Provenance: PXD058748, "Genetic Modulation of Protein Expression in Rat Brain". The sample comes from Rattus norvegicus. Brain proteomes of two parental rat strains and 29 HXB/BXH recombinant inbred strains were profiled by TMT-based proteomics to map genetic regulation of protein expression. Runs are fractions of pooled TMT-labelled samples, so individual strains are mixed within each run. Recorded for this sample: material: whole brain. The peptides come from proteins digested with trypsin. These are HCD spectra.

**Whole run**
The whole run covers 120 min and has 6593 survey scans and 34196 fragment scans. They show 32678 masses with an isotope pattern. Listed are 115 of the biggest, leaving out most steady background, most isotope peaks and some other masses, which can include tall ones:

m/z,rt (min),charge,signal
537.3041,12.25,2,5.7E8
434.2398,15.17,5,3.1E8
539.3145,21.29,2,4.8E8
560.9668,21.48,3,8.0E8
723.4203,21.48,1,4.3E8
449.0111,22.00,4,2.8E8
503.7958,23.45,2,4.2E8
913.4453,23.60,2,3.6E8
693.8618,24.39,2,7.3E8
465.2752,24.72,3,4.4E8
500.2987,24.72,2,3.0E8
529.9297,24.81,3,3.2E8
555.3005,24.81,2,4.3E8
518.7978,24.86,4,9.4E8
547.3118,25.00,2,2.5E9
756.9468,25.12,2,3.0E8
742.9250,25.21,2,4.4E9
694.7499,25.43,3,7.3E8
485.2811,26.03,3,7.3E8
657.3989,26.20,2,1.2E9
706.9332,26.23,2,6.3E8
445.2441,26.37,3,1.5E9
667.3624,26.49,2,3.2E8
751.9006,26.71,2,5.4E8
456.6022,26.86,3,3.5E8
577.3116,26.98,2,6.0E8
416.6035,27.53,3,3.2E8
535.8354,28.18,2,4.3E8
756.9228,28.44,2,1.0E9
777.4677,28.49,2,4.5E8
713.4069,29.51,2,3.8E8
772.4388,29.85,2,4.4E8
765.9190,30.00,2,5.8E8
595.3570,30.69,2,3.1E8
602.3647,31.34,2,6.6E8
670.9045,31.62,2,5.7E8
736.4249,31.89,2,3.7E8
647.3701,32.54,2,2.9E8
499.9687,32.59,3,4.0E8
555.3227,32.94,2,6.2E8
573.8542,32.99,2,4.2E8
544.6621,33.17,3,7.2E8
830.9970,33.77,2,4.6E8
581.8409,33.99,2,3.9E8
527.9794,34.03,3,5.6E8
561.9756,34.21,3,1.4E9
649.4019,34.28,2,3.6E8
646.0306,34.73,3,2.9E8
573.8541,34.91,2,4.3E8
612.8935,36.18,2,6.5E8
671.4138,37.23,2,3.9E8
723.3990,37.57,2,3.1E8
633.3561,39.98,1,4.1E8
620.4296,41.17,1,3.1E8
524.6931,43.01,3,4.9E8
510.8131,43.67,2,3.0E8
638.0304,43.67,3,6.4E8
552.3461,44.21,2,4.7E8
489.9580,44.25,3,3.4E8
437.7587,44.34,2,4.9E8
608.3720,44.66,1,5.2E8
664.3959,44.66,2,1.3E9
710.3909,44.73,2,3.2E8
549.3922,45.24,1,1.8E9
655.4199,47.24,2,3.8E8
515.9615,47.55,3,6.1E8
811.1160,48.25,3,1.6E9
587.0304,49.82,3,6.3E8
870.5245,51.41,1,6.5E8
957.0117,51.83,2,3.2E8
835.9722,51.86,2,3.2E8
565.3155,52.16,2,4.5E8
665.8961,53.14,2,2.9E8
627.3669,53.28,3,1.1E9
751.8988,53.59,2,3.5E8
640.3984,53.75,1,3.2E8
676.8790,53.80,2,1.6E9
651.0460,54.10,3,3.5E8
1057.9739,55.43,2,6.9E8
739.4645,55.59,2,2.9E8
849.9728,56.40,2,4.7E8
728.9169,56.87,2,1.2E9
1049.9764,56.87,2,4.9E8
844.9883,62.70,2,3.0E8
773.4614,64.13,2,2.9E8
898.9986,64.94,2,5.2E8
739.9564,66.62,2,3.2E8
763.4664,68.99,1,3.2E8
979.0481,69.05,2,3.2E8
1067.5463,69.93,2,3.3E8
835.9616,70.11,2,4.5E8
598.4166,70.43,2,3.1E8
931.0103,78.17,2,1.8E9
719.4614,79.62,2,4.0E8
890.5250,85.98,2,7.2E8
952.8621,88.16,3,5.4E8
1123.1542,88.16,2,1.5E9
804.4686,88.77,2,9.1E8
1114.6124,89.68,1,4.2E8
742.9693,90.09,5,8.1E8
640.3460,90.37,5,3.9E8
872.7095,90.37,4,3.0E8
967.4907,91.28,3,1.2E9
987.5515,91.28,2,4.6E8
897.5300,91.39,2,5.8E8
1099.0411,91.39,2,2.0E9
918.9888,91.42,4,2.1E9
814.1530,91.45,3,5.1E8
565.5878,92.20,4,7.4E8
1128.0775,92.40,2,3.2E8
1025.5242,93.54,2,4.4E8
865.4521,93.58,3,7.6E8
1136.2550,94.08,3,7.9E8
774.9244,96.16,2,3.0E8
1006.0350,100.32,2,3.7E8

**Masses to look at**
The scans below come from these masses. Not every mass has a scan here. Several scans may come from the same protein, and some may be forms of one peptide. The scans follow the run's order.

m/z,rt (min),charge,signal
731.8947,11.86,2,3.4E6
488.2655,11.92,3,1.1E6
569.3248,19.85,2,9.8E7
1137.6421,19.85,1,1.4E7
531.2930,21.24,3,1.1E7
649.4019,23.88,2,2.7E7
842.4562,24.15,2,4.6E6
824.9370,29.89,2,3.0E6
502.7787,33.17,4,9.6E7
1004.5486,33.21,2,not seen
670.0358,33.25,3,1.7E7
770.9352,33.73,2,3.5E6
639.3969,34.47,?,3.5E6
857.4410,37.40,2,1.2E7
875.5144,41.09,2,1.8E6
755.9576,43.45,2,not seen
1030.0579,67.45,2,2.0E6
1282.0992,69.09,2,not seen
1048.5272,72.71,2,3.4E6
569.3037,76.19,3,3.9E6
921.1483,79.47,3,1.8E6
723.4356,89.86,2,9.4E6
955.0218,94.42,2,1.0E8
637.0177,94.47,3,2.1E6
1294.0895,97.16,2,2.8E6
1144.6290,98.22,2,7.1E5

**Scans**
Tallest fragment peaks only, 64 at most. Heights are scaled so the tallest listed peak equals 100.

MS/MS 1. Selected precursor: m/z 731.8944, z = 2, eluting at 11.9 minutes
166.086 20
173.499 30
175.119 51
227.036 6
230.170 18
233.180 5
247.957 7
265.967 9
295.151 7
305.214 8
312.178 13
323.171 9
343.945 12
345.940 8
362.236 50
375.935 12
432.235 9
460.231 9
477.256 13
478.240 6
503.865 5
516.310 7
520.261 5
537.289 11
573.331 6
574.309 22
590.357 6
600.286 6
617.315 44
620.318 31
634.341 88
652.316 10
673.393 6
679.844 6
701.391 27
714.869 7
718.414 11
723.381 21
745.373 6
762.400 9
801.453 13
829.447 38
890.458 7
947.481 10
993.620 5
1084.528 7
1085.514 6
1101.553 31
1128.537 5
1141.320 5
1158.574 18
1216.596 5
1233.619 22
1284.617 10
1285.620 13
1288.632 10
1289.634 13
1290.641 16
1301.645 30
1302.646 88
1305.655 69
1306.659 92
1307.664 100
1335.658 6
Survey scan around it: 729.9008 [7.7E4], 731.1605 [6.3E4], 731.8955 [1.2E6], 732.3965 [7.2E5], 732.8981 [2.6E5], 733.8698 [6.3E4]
Best hit: (tmtpro)-GPGGQQPPQHR 0.99
From: Neurabin-2 (Ppp1r9b, O35274)
Annotated peaks:
175.119 → y1
312.178 → y2
537.289 → y4
634.341 → y5
762.400 → y6
890.458 → y7
947.481 → y8
1101.553 → y10
362.236 → b1
516.310 → b3
573.331 → b4
701.391 → b5
829.447 → b6
295.151 → y2-NH3
520.261 → y4-NH3
617.315 → y5-NH3
745.373 → y6-NH3
1084.528 → y10-NH3
673.393 → a5
801.453 → a6
723.381 → precursor-NH3^2+
323.171 → int(QPP)
460.231 → int(PPQH)
305.214 → whole tag

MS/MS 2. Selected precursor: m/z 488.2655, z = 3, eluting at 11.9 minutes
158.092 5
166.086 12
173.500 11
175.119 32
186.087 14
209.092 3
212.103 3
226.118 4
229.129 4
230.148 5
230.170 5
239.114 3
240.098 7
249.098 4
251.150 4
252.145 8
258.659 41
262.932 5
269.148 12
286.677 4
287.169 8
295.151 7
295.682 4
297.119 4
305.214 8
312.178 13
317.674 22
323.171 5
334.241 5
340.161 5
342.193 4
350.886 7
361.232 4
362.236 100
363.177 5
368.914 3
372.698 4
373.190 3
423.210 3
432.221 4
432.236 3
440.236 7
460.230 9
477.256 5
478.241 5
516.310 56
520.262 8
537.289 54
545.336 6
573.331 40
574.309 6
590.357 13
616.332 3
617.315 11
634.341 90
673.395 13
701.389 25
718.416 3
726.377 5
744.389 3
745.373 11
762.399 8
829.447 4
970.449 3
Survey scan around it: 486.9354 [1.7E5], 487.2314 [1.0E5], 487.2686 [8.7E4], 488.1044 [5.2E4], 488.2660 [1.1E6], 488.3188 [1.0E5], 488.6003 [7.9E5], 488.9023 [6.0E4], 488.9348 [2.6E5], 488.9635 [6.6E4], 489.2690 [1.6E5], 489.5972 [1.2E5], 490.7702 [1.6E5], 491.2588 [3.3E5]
Same neutral mass as scan 1, in a different charge state and at about the same time. The peaks in common include scan 1's b4, b5, b6, y1, y2, y4, y5 and y6.
Best hit: (tmtpro)-GPGGQQPPQHR 0.99
From: Neurabin-2 (Ppp1r9b, O35274)
Annotated peaks:
175.119 → y1
312.178 → y2
440.236 → y3
537.289 → y4
269.148 → y4^2+
634.341 → y5
317.674 → y5^2+
762.399 → y6
362.236 → b1
516.310 → b3
573.331 → b4
701.389 → b5
829.447 → b6
158.092 → y1-NH3
295.151 → y2-NH3
423.210 → y3-NH3
520.262 → y4-NH3
617.315 → y5-NH3
745.373 → y6-NH3
373.190 → y6-NH3^2+
334.241 → a1
545.336 → a4
673.395 → a5
186.087 → int(GQ)
212.103 → int(PGG)
226.118 → int(QP)
323.171 → int(QPP)
340.161 → int(PGGQ)
363.177 → int(PQH)
460.230 → int(PPQH)
305.214 → whole tag

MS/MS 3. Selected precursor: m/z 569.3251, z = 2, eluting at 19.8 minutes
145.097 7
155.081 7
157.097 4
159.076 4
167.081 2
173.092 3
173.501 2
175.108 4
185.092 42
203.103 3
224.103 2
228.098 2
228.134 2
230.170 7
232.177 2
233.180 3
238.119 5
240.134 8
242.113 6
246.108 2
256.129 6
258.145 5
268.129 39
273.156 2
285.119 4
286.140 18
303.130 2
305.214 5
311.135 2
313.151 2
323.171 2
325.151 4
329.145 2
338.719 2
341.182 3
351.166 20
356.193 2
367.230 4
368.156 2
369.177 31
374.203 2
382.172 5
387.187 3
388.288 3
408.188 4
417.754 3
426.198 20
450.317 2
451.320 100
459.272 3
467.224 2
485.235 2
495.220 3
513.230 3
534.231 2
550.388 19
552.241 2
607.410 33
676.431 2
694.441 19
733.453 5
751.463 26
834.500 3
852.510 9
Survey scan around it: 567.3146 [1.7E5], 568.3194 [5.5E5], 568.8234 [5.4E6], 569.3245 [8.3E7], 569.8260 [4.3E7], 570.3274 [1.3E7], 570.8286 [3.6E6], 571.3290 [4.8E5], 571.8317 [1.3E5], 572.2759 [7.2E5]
Best hit: (ac)-AATTGSGVK(tmtpro) 0.99
From: RCG32122, isoform CRA_a (rCG_32122, A6JXL0)
Annotated peaks:
451.320 → y1
550.388 → y2
607.410 → y3
694.441 → y4
751.463 → y5
852.510 → y6
185.092 → b2
286.140 → b3
387.187 → b4
676.431 → y4-H2O
338.719 → y4-H2O^2+
733.453 → y5-H2O
367.230 → y5-H2O^2+
834.500 → y6-H2O
417.754 → y6-H2O^2+
167.081 → b2-H2O
268.129 → b3-H2O
369.177 → b4-H2O
426.198 → b5-H2O
513.230 → b6-H2O
157.097 → a2
258.145 → a3
145.097 → int(AT-CO)
155.081 → int(AT-H2O)
159.076 → int(TG)
173.092 → int(AT)
175.108 → int(TT-CO)
203.103 → int(TT)
228.098 → int(TGS-H2O)
246.108 → int(TGS)
303.130 → int(TGSG)
305.214 → whole tag

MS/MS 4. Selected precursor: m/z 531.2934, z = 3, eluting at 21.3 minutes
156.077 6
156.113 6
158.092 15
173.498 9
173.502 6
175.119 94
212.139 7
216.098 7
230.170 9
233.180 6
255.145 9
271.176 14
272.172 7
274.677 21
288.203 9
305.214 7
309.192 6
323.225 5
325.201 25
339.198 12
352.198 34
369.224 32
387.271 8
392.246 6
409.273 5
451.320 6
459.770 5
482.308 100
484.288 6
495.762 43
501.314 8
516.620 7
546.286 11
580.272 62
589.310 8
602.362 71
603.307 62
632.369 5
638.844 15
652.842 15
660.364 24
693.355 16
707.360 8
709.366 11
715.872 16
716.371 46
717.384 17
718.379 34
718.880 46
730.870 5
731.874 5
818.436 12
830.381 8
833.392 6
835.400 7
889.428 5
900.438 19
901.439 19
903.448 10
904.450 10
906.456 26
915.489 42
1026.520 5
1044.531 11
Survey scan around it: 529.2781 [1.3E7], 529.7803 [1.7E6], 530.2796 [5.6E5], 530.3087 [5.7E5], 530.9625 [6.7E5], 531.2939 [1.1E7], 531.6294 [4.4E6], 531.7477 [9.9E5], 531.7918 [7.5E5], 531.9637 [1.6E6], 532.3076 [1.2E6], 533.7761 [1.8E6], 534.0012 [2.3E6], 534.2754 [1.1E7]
Best hit: (tmtpro)-SREPTDTNVLR 0.99
From: Tetratricopeptide repeat domain 9B (Ttc9b, D3ZTK0)
Annotated peaks:
175.119 → y1
288.203 → y2
387.271 → y3
501.314 → y4
602.362 → y5
717.384 → y6
818.436 → y7
915.489 → y8
1044.531 → y9
392.246 → b1
274.677 → b2^2+
339.198 → b3^2+
495.762 → b6^2+
546.286 → b7^2+
603.307 → b8^2+
652.842 → b9^2+
158.092 → y1-NH3
271.176 → y2-NH3
484.288 → y4-NH3
1026.520 → y9-H2O
660.364 → b3-NH3
216.098 → int(TN)
305.214 → whole tag

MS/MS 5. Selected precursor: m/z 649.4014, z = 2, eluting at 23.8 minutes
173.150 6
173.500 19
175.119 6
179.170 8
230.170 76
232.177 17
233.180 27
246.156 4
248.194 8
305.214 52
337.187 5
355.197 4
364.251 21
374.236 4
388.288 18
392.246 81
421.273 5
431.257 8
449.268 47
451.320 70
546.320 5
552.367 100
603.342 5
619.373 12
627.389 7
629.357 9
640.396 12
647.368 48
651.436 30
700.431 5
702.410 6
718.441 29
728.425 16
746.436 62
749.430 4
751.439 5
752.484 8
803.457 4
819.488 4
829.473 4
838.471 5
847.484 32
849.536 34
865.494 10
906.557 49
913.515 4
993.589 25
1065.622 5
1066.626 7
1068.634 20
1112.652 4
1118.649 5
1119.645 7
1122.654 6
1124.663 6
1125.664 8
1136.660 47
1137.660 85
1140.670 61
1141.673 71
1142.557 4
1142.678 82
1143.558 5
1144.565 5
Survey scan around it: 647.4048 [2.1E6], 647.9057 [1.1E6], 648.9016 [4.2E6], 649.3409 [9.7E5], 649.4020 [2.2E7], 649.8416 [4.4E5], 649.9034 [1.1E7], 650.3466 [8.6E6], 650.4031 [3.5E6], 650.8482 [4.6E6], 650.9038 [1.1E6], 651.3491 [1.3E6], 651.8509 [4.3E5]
Best hit: (tmtpro)-SGPTVTK(tmtpro) 0.90
From: Probable ATP-dependent RNA helicase DDX46 (Ddx46, Q62780)
Annotated peaks:
451.320 → y1
552.367 → y2
651.436 → y3
752.484 → y4
849.536 → y5
906.557 → y6
392.246 → b1
449.268 → b2
546.320 → b3
647.368 → b4
746.436 → b5
847.484 → b6
431.257 → b2-H2O
629.357 → b4-H2O
728.425 → b5-H2O
829.473 → b6-H2O
364.251 → a1
421.273 → a2
619.373 → a4
718.441 → a5
819.488 → a6
640.396 → precursor-H2O^2+
355.197 → int(GPTV)
305.214 → whole tag

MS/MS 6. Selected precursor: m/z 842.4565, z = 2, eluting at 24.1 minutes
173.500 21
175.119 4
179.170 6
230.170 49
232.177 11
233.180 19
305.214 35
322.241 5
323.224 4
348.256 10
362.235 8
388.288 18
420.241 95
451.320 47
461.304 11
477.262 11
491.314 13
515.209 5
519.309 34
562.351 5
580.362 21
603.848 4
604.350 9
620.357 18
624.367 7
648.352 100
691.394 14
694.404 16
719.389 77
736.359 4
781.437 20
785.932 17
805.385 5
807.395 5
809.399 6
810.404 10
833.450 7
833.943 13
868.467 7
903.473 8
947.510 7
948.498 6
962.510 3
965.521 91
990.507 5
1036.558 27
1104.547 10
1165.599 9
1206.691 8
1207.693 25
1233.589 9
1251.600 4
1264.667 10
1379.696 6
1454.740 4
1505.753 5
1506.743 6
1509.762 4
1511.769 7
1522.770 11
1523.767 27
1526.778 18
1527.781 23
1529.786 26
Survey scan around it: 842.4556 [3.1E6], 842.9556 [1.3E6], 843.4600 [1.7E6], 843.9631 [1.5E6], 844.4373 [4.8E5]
Best hit: (tmtpro)-DVEAPSSNEK(tmtpro) 0.99
From: NPC intracellular cholesterol transporter 1 (Npc1, G3V7K5)
Annotated peaks:
451.320 → y1
580.362 → y2
694.404 → y3
781.437 → y4
868.467 → y5
965.521 → y6
1036.558 → y7
1165.599 → y8
1264.667 → y9
420.241 → b1
519.309 → b2
648.352 → b3
719.389 → b4
903.473 → b6
990.507 → b7
1104.547 → b8
1233.589 → b9
562.351 → y2-H2O
947.510 → y6-H2O
948.498 → y6-NH3
491.314 → a2
620.357 → a3
691.394 → a4
962.510 → a7
833.450 → precursor-H2O^2+
833.943 → precursor-NH3^2+
515.209 → int(PSSNE)
305.214 → whole tag

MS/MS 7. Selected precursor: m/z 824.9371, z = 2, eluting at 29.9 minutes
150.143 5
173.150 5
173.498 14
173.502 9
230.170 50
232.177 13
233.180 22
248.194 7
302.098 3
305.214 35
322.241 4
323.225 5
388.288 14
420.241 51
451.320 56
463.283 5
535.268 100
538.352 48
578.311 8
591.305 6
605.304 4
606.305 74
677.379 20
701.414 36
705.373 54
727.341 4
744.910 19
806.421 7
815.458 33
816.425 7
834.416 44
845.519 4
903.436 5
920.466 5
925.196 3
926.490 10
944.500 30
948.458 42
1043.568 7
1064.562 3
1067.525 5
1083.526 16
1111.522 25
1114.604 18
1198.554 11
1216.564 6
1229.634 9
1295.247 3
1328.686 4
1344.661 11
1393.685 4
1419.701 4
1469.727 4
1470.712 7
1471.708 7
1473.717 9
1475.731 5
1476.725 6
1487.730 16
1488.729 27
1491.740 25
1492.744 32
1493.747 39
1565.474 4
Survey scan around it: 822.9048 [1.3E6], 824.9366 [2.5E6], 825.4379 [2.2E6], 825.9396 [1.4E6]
Best hit: (tmtpro)-DDAVENYSK(tmtpro) 0.99
From: Spermatid perinuclear RNA-binding protein (Strbp, Q9JKU6)
Annotated peaks:
451.320 → y1
538.352 → y2
701.414 → y3
815.458 → y4
944.500 → y5
1043.568 → y6
1114.604 → y7
1229.634 → y8
420.241 → b1
535.268 → b2
606.305 → b3
705.373 → b4
834.416 → b5
948.458 → b6
1111.522 → b7
1198.554 → b8
926.490 → y5-H2O
578.311 → a3
677.379 → a4
806.421 → a5
920.466 → a6
1083.526 → a7
816.425 → precursor-NH3^2+
305.214 → whole tag

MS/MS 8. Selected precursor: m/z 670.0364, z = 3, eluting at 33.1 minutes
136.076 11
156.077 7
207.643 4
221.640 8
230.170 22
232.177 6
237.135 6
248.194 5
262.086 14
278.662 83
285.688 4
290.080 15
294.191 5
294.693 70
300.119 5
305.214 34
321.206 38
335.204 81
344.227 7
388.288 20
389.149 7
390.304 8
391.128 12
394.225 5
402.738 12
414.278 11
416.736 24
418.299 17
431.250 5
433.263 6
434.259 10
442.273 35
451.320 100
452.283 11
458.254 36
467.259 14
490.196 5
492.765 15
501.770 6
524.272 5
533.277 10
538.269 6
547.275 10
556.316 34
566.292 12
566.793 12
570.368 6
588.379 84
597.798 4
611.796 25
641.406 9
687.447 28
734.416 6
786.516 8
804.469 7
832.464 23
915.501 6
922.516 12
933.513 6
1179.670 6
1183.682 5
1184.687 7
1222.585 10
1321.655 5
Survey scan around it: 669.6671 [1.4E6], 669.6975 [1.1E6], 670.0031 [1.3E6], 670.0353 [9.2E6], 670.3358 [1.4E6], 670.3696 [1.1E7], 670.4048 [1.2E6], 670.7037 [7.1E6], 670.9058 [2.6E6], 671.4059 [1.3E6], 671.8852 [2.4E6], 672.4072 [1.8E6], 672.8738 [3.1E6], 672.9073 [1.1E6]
Best hit: (tmtpro)-HNLYTC(cam)EVVHK(tmtpro) 0.99
From: Ig kappa chain C region, A allele (P01836)
Annotated peaks:
451.320 → y1
588.379 → y2
294.693 → y2^2+
687.447 → y3
344.227 → y3^2+
786.516 → y4
442.273 → b1
221.640 → b1^2+
556.316 → b2
278.662 → b2^2+
335.204 → b3^2+
832.464 → b4
416.736 → b4^2+
933.513 → b5
467.259 → b5^2+
547.275 → b6^2+
1222.585 → b7
611.796 → b7^2+
1321.655 → b8
570.368 → y2-H2O
915.501 → b5-H2O
458.254 → b5-H2O^2+
538.269 → b6-H2O^2+
414.278 → a1
641.406 → a3
804.469 → a4
237.135 → int(VH)
262.086 → int(TC(cam))
290.080 → int(C(cam)E)
389.149 → int(C(cam)EV)
391.128 → int(TC(cam)E)
490.196 → int(TC(cam)EV)
136.076 → imm(Y)
305.214 → whole tag

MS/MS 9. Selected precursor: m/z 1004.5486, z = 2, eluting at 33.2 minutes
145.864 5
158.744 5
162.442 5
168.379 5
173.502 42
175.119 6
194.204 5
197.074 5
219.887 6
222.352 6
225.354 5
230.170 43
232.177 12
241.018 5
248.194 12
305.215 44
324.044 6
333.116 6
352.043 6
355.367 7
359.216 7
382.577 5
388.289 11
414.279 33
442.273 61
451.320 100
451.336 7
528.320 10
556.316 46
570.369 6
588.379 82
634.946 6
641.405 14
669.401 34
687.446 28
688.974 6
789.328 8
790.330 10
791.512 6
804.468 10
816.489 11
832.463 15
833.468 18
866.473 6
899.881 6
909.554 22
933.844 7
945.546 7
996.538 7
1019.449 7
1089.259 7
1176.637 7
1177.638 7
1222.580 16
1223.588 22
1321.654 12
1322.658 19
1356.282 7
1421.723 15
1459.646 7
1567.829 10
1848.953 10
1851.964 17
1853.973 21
Same neutral mass as scan 8, in a different charge state and at about the same time. Recurring here: that scan's b1, b2, b4, b7, b8, y1, y2 and y3.
Best hit: (tmtpro)-HNLYTC(cam)EVVHK(tmtpro) 0.99
From: Ig kappa chain C region, A allele (P01836)
Annotated peaks:
451.320 → y1
588.379 → y2
687.446 → y3
1176.637 → y7
442.273 → b1
556.316 → b2
669.401 → b3
832.463 → b4
1222.580 → b7
1321.654 → b8
570.369 → y2-H2O
414.279 → a1
528.320 → a2
641.405 → a3
804.468 → a4
305.215 → whole tag
1177.638 → y7 13C
1223.588 → b7 13C
1322.658 → b8 13C

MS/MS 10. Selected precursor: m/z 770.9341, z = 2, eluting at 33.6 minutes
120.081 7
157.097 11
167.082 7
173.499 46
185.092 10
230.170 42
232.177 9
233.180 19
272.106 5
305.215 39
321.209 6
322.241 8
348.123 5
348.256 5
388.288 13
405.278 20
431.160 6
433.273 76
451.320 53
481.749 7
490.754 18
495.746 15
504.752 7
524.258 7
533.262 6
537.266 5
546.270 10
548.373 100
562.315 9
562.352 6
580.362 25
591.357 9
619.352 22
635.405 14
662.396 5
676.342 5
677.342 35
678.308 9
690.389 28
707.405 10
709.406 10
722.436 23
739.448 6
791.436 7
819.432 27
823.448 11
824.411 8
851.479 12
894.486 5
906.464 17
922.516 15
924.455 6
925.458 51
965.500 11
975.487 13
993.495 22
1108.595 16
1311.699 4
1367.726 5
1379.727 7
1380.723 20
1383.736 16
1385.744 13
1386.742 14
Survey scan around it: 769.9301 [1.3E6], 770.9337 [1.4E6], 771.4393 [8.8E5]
Best hit: (tmtpro)-QWAESSPK(tmtpro) 0.99
From: Tensin 3 (Tns3, A0A8I6A502)
Annotated peaks:
451.320 → y1
548.373 → y2
635.405 → y3
722.436 → y4
851.479 → y5
922.516 → y6
1108.595 → y7
433.273 → b1
619.352 → b2
690.389 → b3
819.432 → b4
906.464 → b5
993.495 → b6
975.487 → b6-H2O
405.278 → a1
591.357 → a2
662.396 → a3
791.436 → a4
965.500 → a6
157.097 → int(SP-CO)
167.082 → int(SP-H2O)
185.092 → int(SP)
305.215 → whole tag

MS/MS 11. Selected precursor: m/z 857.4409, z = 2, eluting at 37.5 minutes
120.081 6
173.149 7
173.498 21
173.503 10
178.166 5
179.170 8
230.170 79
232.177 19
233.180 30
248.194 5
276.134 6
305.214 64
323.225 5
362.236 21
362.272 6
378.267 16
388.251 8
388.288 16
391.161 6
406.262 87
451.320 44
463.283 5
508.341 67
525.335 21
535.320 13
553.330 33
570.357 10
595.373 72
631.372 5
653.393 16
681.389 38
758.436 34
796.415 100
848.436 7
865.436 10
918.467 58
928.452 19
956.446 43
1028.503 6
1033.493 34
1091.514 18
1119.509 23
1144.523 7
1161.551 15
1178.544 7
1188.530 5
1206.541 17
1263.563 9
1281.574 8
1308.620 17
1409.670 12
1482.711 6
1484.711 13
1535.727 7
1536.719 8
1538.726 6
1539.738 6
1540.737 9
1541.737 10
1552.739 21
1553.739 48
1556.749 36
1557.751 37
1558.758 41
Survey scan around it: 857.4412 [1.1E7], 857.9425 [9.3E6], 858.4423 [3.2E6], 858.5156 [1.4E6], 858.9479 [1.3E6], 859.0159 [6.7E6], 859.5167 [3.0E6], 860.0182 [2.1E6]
Best hit: (tmtpro)-TFQDC(cam)YSGK(tmtpro) 0.99
From: Enoyl-CoA hydratase, mitochondrial (Echs1, P14604)
Annotated peaks:
451.320 → y1
508.341 → y2
595.373 → y3
758.436 → y4
918.467 → y5
1033.493 → y6
1161.551 → y7
1308.620 → y8
406.262 → b1
553.330 → b2
681.389 → b3
796.415 → b4
956.446 → b5
1119.509 → b6
1206.541 → b7
1263.563 → b8
1144.523 → y7-NH3
535.320 → b2-H2O
1188.530 → b7-H2O
378.267 → a1
525.335 → a2
653.393 → a3
928.452 → a5
1091.514 → a6
1178.544 → a7
848.436 → precursor-H2O^2+
276.134 → int(FQ)
391.161 → int(FQD)
120.081 → imm(F)
305.214 → whole tag

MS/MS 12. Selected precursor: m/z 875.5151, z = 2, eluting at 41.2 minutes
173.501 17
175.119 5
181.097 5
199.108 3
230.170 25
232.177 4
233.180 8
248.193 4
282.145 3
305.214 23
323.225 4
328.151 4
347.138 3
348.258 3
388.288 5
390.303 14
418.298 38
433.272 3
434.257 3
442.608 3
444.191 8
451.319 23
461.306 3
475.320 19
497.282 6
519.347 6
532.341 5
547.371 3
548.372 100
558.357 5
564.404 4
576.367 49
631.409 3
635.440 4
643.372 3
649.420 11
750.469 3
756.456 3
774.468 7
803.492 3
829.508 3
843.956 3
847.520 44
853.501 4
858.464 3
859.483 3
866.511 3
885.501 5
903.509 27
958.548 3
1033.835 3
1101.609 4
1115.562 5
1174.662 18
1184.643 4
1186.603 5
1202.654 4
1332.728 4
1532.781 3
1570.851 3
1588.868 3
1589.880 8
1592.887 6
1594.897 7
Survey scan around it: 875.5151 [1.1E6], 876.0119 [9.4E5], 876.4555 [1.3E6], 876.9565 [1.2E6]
Best hit: (tmtpro)-LGTPTEPTTPK(tmtpro) 0.99
From: Rho GTPase-activating protein 33 (Arhgap33, D4A9G6)
Annotated peaks:
451.319 → y1
548.372 → y2
649.420 → y3
750.469 → y4
847.520 → y5
1174.662 → y8
1332.728 → y10
418.298 → b1
475.320 → b2
576.367 → b3
774.468 → b5
903.509 → b6
1101.609 → b8
1202.654 → b9
631.409 → y3-H2O
829.508 → y5-H2O
958.548 → y6-H2O
558.357 → b3-H2O
756.456 → b5-H2O
885.501 → b6-H2O
1184.643 → b9-H2O
390.303 → a1
866.511 → precursor-H2O^2+
181.097 → int(TP-H2O)
199.108 → int(TP)
328.151 → int(PTE)
305.214 → whole tag

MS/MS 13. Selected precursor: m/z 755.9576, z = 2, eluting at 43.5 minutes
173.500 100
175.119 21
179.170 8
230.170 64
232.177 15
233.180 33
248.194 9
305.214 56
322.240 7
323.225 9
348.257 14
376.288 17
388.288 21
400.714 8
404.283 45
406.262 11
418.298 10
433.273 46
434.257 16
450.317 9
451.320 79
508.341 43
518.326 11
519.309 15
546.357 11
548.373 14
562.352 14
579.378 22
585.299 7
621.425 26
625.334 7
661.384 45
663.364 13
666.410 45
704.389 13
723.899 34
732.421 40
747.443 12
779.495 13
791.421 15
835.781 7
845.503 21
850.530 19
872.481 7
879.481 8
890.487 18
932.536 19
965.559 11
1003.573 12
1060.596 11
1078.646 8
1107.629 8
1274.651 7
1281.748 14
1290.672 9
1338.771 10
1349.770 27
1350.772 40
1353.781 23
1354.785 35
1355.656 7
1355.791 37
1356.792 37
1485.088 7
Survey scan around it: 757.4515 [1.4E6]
Best hit: (tmtpro)-QLDAISQK(tmtpro) 0.99
From: Brefeldin A-inhibited guanine nucleotide-exchange protein 1 (Arfgef1, D4A631)
Annotated peaks:
451.320 → y1
579.378 → y2
666.410 → y3
779.495 → y4
850.530 → y5
965.559 → y6
1078.646 → y7
433.273 → b1
546.357 → b2
661.384 → b3
732.421 → b4
845.503 → b5
932.536 → b6
1060.596 → b7
562.352 → y2-NH3
747.443 → precursor-NH3^2+
305.214 → whole tag
Likely also present: (tmtpro)-VNGESVIGK(tmtpro) (2+), giving y2 508.341, b2 518.326, y3 621.425, b4 704.389, b5 791.421, b6 890.487, b7 1003.573, y8 1107.629

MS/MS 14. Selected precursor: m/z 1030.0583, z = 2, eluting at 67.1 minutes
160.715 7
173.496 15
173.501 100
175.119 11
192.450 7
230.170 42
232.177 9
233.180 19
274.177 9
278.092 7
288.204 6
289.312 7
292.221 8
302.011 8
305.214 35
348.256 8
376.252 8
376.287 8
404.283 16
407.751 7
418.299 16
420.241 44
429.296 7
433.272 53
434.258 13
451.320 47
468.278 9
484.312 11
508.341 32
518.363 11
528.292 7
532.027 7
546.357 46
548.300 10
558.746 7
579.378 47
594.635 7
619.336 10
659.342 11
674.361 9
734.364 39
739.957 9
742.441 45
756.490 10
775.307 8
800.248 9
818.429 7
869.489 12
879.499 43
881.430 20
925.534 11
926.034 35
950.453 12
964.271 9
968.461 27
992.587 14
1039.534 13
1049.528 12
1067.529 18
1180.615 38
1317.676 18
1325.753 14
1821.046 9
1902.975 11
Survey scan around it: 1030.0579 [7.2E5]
Best hit: (tmtpro)-DQADFSVLHYAGK(tmtpro) 0.99
From: Myosin heavy chain 14 (Myh14, A0A8I6A9A3)
Annotated peaks:
451.320 → y1
508.341 → y2
579.378 → y3
742.441 → y4
879.499 → y5
992.587 → y6
1325.753 → y9
420.241 → b1
548.300 → b2
619.336 → b3
734.364 → b4
881.430 → b5
968.461 → b6
1067.529 → b7
1180.615 → b8
1317.676 → b9
659.342 → b9^2+
950.453 → b6-H2O
1049.528 → b7-H2O
1039.534 → a7
305.214 → whole tag

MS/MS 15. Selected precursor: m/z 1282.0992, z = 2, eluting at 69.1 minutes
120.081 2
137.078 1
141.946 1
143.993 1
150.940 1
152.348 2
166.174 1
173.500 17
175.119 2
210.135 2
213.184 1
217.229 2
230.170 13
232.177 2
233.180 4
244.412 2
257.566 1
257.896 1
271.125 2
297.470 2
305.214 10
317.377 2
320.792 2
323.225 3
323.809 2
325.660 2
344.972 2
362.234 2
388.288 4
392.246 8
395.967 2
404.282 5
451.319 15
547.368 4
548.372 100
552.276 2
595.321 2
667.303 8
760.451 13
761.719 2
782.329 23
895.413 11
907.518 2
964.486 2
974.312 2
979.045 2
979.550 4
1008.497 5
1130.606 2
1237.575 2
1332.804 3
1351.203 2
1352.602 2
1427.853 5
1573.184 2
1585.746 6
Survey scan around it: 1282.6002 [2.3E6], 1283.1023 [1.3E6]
Best hit: (tmtpro)-SC(cam)DDLLNDDC(cam)GSFPDPK(tmtpro) 0.99
From: Sorbin and SH3 domain-containing protein 2 (Sorbs2, O35413)
Annotated peaks:
451.319 → y1
548.372 → y2
760.451 → y4
907.518 → y5
392.246 → b1
552.276 → b2
667.303 → b3
782.329 → b4
895.413 → b5
1008.497 → b6
1237.575 → b8
1352.602 → b9
120.081 → imm(F)
305.214 → whole tag

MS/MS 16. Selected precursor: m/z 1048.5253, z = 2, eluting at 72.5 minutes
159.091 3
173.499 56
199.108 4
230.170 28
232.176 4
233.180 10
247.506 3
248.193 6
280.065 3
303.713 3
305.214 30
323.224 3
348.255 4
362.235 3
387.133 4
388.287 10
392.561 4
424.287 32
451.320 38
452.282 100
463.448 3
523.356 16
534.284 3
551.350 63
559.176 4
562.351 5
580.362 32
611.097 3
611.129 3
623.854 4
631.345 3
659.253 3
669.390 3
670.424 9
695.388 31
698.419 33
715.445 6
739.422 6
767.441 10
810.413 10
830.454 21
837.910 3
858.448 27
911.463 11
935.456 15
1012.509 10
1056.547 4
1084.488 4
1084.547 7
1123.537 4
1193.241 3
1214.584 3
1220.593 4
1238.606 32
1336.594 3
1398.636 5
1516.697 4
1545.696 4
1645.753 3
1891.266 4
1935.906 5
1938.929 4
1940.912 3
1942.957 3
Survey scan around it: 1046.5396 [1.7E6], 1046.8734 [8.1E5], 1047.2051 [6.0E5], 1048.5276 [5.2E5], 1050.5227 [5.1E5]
Best hit: (tmtpro)-FVFC(cam)PETTDDEK(tmtpro) 0.99
From: RAB guanine nucleotide exchange factor 1 (Rabgef1, A0A8I6ABA8)
Annotated peaks:
451.320 → y1
580.362 → y2
695.388 → y3
810.413 → y4
911.463 → y5
1012.509 → y6
1238.606 → y8
1398.636 → y9
1545.696 → y10
452.282 → b1
551.350 → b2
698.419 → b3
858.448 → b4
1084.547 → b6
1516.697 → b10
562.351 → y2-H2O
1123.537 → y7-H2O
1220.593 → y8-H2O
424.287 → a1
523.356 → a2
670.424 → a3
830.454 → a4
1056.547 → a6
387.133 → int(C(cam)PE)
659.253 → int(PETTDD)
305.214 → whole tag

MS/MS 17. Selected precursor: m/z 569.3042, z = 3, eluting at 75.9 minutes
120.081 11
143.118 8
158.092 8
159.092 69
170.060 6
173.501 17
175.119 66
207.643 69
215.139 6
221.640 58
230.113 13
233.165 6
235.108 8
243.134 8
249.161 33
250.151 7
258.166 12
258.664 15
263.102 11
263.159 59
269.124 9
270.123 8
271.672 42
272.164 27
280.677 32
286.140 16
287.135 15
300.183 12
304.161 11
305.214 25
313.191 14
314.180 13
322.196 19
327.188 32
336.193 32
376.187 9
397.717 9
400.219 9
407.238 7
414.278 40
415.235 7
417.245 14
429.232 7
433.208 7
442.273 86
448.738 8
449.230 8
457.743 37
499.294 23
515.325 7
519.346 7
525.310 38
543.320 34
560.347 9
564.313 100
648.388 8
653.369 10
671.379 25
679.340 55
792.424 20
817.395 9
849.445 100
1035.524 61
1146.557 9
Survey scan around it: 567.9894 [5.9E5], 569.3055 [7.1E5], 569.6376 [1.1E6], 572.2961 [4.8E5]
Best hit: (tmtpro)-HTQWGIDFLER 0.99
From: Formin-binding protein 1-like (Fnbp1l, Q2HWF0)
Annotated peaks:
175.119 → y1
304.161 → y2
417.245 → y3
564.313 → y4
679.340 → y5
792.424 → y6
849.445 → y7
1035.524 → y8
442.273 → b1
221.640 → b1^2+
543.320 → b2
272.164 → b2^2+
671.379 → b3
336.193 → b3^2+
429.232 → b4^2+
457.743 → b5^2+
158.092 → y1-NH3
287.135 → y2-NH3
400.219 → y3-NH3
1146.557 → y9-NH3
525.310 → b2-H2O
263.159 → b2-H2O^2+
653.369 → b3-H2O
327.188 → b3-H2O^2+
448.738 → b5-H2O^2+
449.230 → b5-NH3^2+
414.278 → a1
515.325 → a2
215.139 → int(LE-CO)
230.113 → int(TQ)
235.108 → int(DF-CO)
243.134 → int(LE)
263.102 → int(DF)
286.140 → int(GID)
376.187 → int(IDF)
433.208 → int(GIDF)
120.081 → imm(F)
159.092 → imm(W)
305.214 → whole tag

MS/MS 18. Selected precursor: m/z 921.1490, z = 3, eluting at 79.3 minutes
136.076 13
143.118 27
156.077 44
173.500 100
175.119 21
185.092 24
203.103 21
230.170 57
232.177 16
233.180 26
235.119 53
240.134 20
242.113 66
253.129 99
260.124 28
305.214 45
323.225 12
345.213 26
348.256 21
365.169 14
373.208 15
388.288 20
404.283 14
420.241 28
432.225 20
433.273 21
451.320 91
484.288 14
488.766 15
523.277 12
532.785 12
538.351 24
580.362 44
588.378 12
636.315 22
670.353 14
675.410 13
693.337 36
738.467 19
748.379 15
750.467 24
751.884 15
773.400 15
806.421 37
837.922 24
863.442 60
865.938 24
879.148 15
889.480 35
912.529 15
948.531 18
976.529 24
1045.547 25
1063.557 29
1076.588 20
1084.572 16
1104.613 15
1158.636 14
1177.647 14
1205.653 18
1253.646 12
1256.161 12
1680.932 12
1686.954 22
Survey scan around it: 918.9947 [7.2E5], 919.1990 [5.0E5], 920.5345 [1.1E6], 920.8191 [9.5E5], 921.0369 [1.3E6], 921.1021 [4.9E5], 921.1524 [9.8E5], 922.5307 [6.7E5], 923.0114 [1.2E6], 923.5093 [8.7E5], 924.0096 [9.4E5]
Best hit: (tmtpro)-DSEGLGISIIGM(ox)GAGADM(ox)GLEK(tmtpro) 0.90
From: Neurabin-2 (Ppp1r9b, O35274)
Annotated peaks:
451.320 → y1
580.362 → y2
750.467 → y4
420.241 → b1
636.315 → b3
693.337 → b4
806.421 → b5
863.442 → b6
976.529 → b7
1063.557 → b8
1076.588 → y8-CH4SO
1045.547 → b8-H2O
1158.636 → b9-H2O
948.531 → a7
305.214 → whole tag

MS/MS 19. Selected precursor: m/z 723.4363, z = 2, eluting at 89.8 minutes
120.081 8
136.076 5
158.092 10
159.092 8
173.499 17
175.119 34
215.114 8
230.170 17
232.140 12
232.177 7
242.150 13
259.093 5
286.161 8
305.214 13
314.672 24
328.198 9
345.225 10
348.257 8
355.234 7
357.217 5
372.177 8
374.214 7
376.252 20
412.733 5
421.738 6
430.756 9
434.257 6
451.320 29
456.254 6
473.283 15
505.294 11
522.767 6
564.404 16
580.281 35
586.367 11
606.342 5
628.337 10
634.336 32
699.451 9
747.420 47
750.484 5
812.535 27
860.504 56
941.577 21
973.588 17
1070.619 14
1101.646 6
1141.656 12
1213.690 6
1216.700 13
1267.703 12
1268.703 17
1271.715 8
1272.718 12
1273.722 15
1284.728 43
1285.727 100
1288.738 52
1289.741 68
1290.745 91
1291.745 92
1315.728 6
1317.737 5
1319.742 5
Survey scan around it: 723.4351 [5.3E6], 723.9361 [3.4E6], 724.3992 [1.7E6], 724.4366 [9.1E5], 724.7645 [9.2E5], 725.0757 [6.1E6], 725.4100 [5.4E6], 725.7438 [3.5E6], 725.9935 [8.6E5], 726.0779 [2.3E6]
Best hit: (tmtpro)-AEELLIQLGR 0.99
From: Myosin heavy chain 14 (Myh14, A0A8I6A9A3)
Annotated peaks:
175.119 → y1
232.140 → y2
345.225 → y3
473.283 → y4
586.367 → y5
699.451 → y6
812.535 → y7
941.577 → y8
1070.619 → y9
376.252 → b1
505.294 → b2
634.336 → b3
747.420 → b4
860.504 → b5
973.588 → b6
1101.646 → b7
158.092 → y1-NH3
215.114 → y2-NH3
328.198 → y3-NH3
456.254 → y4-NH3
348.257 → a1
606.342 → a3
355.234 → int(LIQ)
372.177 → int(EEL)
305.214 → whole tag

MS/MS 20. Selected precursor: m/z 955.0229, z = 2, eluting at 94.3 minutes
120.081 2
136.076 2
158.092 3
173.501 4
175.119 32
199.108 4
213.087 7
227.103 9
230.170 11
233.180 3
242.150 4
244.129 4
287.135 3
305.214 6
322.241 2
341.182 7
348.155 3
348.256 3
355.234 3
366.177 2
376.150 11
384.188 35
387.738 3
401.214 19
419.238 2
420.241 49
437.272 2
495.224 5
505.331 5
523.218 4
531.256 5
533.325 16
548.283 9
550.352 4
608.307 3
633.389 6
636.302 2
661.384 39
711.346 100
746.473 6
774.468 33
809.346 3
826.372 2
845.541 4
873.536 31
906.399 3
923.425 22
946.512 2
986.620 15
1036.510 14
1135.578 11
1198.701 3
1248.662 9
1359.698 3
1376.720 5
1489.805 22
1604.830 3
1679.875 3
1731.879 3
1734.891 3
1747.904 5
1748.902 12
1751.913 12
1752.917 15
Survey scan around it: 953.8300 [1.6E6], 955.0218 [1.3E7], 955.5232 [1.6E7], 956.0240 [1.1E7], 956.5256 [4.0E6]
Best hit: (tmtpro)-DLQLVLPDYFPER 0.99
From: Potassium channel tetramerization domain containing 12 (Kctd12, A0A8I5Y7I2)
Annotated peaks:
175.119 → y1
401.214 → y3
548.283 → y4
711.346 → y5
826.372 → y6
923.425 → y7
1036.510 → y8
1135.578 → y9
1248.662 → y10
1376.720 → y11
1489.805 → y12
420.241 → b1
533.325 → b2
661.384 → b3
774.468 → b4
873.536 → b5
986.620 → b6
1198.701 → b8
158.092 → y1-NH3
287.135 → y2-NH3
384.188 → y3-NH3
531.256 → y4-NH3
809.346 → y6-NH3
906.399 → y7-NH3
1359.698 → y11-NH3
505.331 → a2
633.389 → a3
746.473 → a4
845.541 → a5
946.512 → precursor-NH3^2+
199.108 → int(PE-CO)
213.087 → int(PD)
227.103 → int(PE)
242.150 → int(LQ)
355.234 → int(LQL)
376.150 → int(PDY)
523.218 → int(PDYF)
120.081 → imm(F)
136.076 → imm(Y)
305.214 → whole tag

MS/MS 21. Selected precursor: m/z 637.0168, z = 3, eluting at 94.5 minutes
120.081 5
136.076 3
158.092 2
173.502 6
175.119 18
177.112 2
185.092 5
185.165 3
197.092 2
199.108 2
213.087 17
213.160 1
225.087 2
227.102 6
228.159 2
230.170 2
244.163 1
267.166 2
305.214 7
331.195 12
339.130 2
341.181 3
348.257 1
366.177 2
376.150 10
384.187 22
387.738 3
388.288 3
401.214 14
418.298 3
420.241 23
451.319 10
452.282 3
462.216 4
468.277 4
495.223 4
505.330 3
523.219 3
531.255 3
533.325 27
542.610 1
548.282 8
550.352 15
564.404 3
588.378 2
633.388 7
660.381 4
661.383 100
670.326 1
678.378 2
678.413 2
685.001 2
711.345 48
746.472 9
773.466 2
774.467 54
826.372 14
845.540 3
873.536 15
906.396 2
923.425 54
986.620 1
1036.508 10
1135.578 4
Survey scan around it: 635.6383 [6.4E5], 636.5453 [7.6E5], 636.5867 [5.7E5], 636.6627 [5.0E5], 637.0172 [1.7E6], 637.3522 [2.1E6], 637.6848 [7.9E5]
The same neutral mass as scan 20, at another charge and at about the same time. The peaks in common include that scan's y1, y3, y4, y5, y6, y7, y8 and y9.
Best hit: (tmtpro)-DLQLVLPDYFPER 0.99
From: Potassium channel tetramerization domain containing 12 (Kctd12, A0A8I5Y7I2)
Annotated peaks:
175.119 → y1
401.214 → y3
548.282 → y4
711.345 → y5
826.372 → y6
923.425 → y7
462.216 → y7^2+
1036.508 → y8
1135.578 → y9
420.241 → b1
533.325 → b2
661.383 → b3
774.467 → b4
873.536 → b5
986.620 → b6
158.092 → y1-NH3
384.187 → y3-NH3
531.255 → y4-NH3
906.396 → y7-NH3
505.330 → a2
633.388 → a3
746.472 → a4
845.540 → a5
185.092 → int(PD-CO)
185.165 → int(LV-CO)
199.108 → int(PE-CO)
213.087 → int(PD)
213.160 → int(LV)
227.102 → int(PE)
376.150 → int(PDY)
523.219 → int(PDYF)
120.081 → imm(F)
136.076 → imm(Y)
305.214 → whole tag

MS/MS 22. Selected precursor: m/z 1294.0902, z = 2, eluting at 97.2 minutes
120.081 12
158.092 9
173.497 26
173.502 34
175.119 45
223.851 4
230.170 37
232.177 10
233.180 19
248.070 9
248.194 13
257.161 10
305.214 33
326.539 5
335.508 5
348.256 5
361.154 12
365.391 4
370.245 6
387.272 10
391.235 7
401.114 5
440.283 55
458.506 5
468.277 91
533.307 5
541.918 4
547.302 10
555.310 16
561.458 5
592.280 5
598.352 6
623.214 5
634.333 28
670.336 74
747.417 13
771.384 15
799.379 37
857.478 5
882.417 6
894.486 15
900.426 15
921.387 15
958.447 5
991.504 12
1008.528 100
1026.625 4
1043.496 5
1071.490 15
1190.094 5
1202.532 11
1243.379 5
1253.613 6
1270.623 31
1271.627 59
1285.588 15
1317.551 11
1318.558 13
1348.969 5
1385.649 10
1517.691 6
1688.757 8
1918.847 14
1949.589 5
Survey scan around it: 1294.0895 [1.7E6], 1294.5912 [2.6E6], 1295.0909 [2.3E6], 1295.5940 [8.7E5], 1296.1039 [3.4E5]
Best hit: (tmtpro)-YSDETGNMDFDNFISC(cam)LVR 0.99
From: Calpain small subunit 1 (Capns1, Q64537)
Annotated peaks:
175.119 → y1
387.272 → y3
547.302 → y4
634.333 → y5
747.417 → y6
894.486 → y7
1008.528 → y8
1270.623 → y10
1385.649 → y11
468.277 → b1
555.310 → b2
670.336 → b3
799.379 → b4
900.426 → b5
1071.490 → b7
1202.532 → b8
1317.551 → b9
158.092 → y1-NH3
257.161 → y2-NH3
370.245 → y3-NH3
991.504 → y8-NH3
882.417 → b5-H2O
440.283 → a1
771.384 → a4
1043.496 → a7
1285.588 → precursor-NH3^2+
248.070 → int(SC(cam))
361.154 → int(ISC(cam))
120.081 → imm(F)
305.214 → whole tag
1318.558 → b9 13C

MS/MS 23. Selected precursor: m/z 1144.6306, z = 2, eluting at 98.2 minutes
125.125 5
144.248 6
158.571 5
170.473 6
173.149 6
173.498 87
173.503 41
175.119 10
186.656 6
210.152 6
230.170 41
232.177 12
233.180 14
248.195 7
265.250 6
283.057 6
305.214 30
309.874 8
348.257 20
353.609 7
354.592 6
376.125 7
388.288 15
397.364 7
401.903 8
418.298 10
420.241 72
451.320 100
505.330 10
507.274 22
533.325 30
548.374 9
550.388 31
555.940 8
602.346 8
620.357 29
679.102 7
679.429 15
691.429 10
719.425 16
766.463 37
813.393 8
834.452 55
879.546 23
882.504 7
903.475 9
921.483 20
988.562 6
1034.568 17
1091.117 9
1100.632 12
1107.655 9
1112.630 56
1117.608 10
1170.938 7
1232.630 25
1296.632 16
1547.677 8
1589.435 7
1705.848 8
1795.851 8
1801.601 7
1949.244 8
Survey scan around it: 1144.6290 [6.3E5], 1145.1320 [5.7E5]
Best hit: (tmtpro)-DLSVDSLM(ox)DILSEVK(tmtpro) 0.99
From: Ubiquitin-like modifier activating enzyme 6 (Uba6, A0ABK0LTY5)
Annotated peaks:
451.320 → y1
550.388 → y2
679.429 → y3
766.463 → y4
879.546 → y5
1107.655 → y7
420.241 → b1
533.325 → b2
620.357 → b3
719.425 → b4
834.452 → b5
921.483 → b6
1034.568 → b7
1296.632 → b9
602.346 → b3-H2O
903.475 → b6-H2O
1117.608 → b8-CH4SO
1232.630 → b9-CH4SO
505.330 → a2
691.429 → a4
1112.630 → precursor-CH4SO^2+
305.214 → whole tag

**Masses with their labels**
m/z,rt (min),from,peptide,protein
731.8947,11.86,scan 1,(tmtpro)-GPGGQQPPQHR,Ppp1r9b
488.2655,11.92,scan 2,(tmtpro)-GPGGQQPPQHR,Ppp1r9b
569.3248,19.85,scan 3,(ac)-AATTGSGVK(tmtpro),"RCG32122, isoform CRA_a (A6JXL0)"
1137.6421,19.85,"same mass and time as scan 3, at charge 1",(ac)-AATTGSGVK(tmtpro),"RCG32122, isoform CRA_a (A6JXL0)"
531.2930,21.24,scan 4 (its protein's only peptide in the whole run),(tmtpro)-SREPTDTNVLR,Ttc9b (rests on one peptide)
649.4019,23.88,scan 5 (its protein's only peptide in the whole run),(tmtpro)-SGPTVTK(tmtpro),Ddx46 (rests on one peptide)
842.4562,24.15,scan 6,(tmtpro)-DVEAPSSNEK(tmtpro),Npc1
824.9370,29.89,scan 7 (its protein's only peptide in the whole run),(tmtpro)-DDAVENYSK(tmtpro),Strbp (rests on one peptide)
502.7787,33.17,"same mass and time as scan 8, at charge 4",(tmtpro)-HNLYTC(cam)EVVHK(tmtpro),"Ig kappa chain C region, A allele (P01836)"
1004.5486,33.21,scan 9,(tmtpro)-HNLYTC(cam)EVVHK(tmtpro),"Ig kappa chain C region, A allele (P01836)"
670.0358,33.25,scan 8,(tmtpro)-HNLYTC(cam)EVVHK(tmtpro),"Ig kappa chain C region, A allele (P01836)"
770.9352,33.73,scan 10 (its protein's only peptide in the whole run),(tmtpro)-QWAESSPK(tmtpro),Tns3 (rests on one peptide)
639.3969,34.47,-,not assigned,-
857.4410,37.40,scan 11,(tmtpro)-TFQDC(cam)YSGK(tmtpro),Echs1
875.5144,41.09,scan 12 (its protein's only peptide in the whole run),(tmtpro)-LGTPTEPTTPK(tmtpro),Arhgap33 (rests on one peptide)
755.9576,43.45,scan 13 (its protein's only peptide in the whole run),(tmtpro)-QLDAISQK(tmtpro),Arfgef1 (rests on one peptide)
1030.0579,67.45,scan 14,(tmtpro)-DQADFSVLHYAGK(tmtpro),Myh14
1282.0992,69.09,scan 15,(tmtpro)-SC(cam)DDLLNDDC(cam)GSFPDPK(tmtpro),Sorbs2
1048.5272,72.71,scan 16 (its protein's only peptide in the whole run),(tmtpro)-FVFC(cam)PETTDDEK(tmtpro),Rabgef1 (rests on one peptide)
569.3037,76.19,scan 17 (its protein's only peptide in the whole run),(tmtpro)-HTQWGIDFLER,Fnbp1l (rests on one peptide)
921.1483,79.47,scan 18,(tmtpro)-DSEGLGISIIGM(ox)GAGADM(ox)GLEK(tmtpro),Ppp1r9b
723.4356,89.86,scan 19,(tmtpro)-AEELLIQLGR,Myh14
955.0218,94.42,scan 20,(tmtpro)-DLQLVLPDYFPER,Kctd12
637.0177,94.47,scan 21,(tmtpro)-DLQLVLPDYFPER,Kctd12
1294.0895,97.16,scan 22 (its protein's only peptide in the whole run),(tmtpro)-YSDETGNMDFDNFISC(cam)LVR,Capns1 (rests on one peptide)
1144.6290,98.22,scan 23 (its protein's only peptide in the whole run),(tmtpro)-DLSVDSLM(ox)DILSEVK(tmtpro),Uba6 (rests on one peptide)

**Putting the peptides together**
- Scans 1, 2 and 18: 2 peptides of Neurabin-2 (Ppp1r9b, O35274). These scans cover residues 271-281 and 502-523 of its 817 residues.
- Scans 14 and 19: 2 peptides of Myosin heavy chain 14 (Myh14, A0A8I6A9A3). These scans cover residues 594-606 and 1140-1149 of its 2041 residues.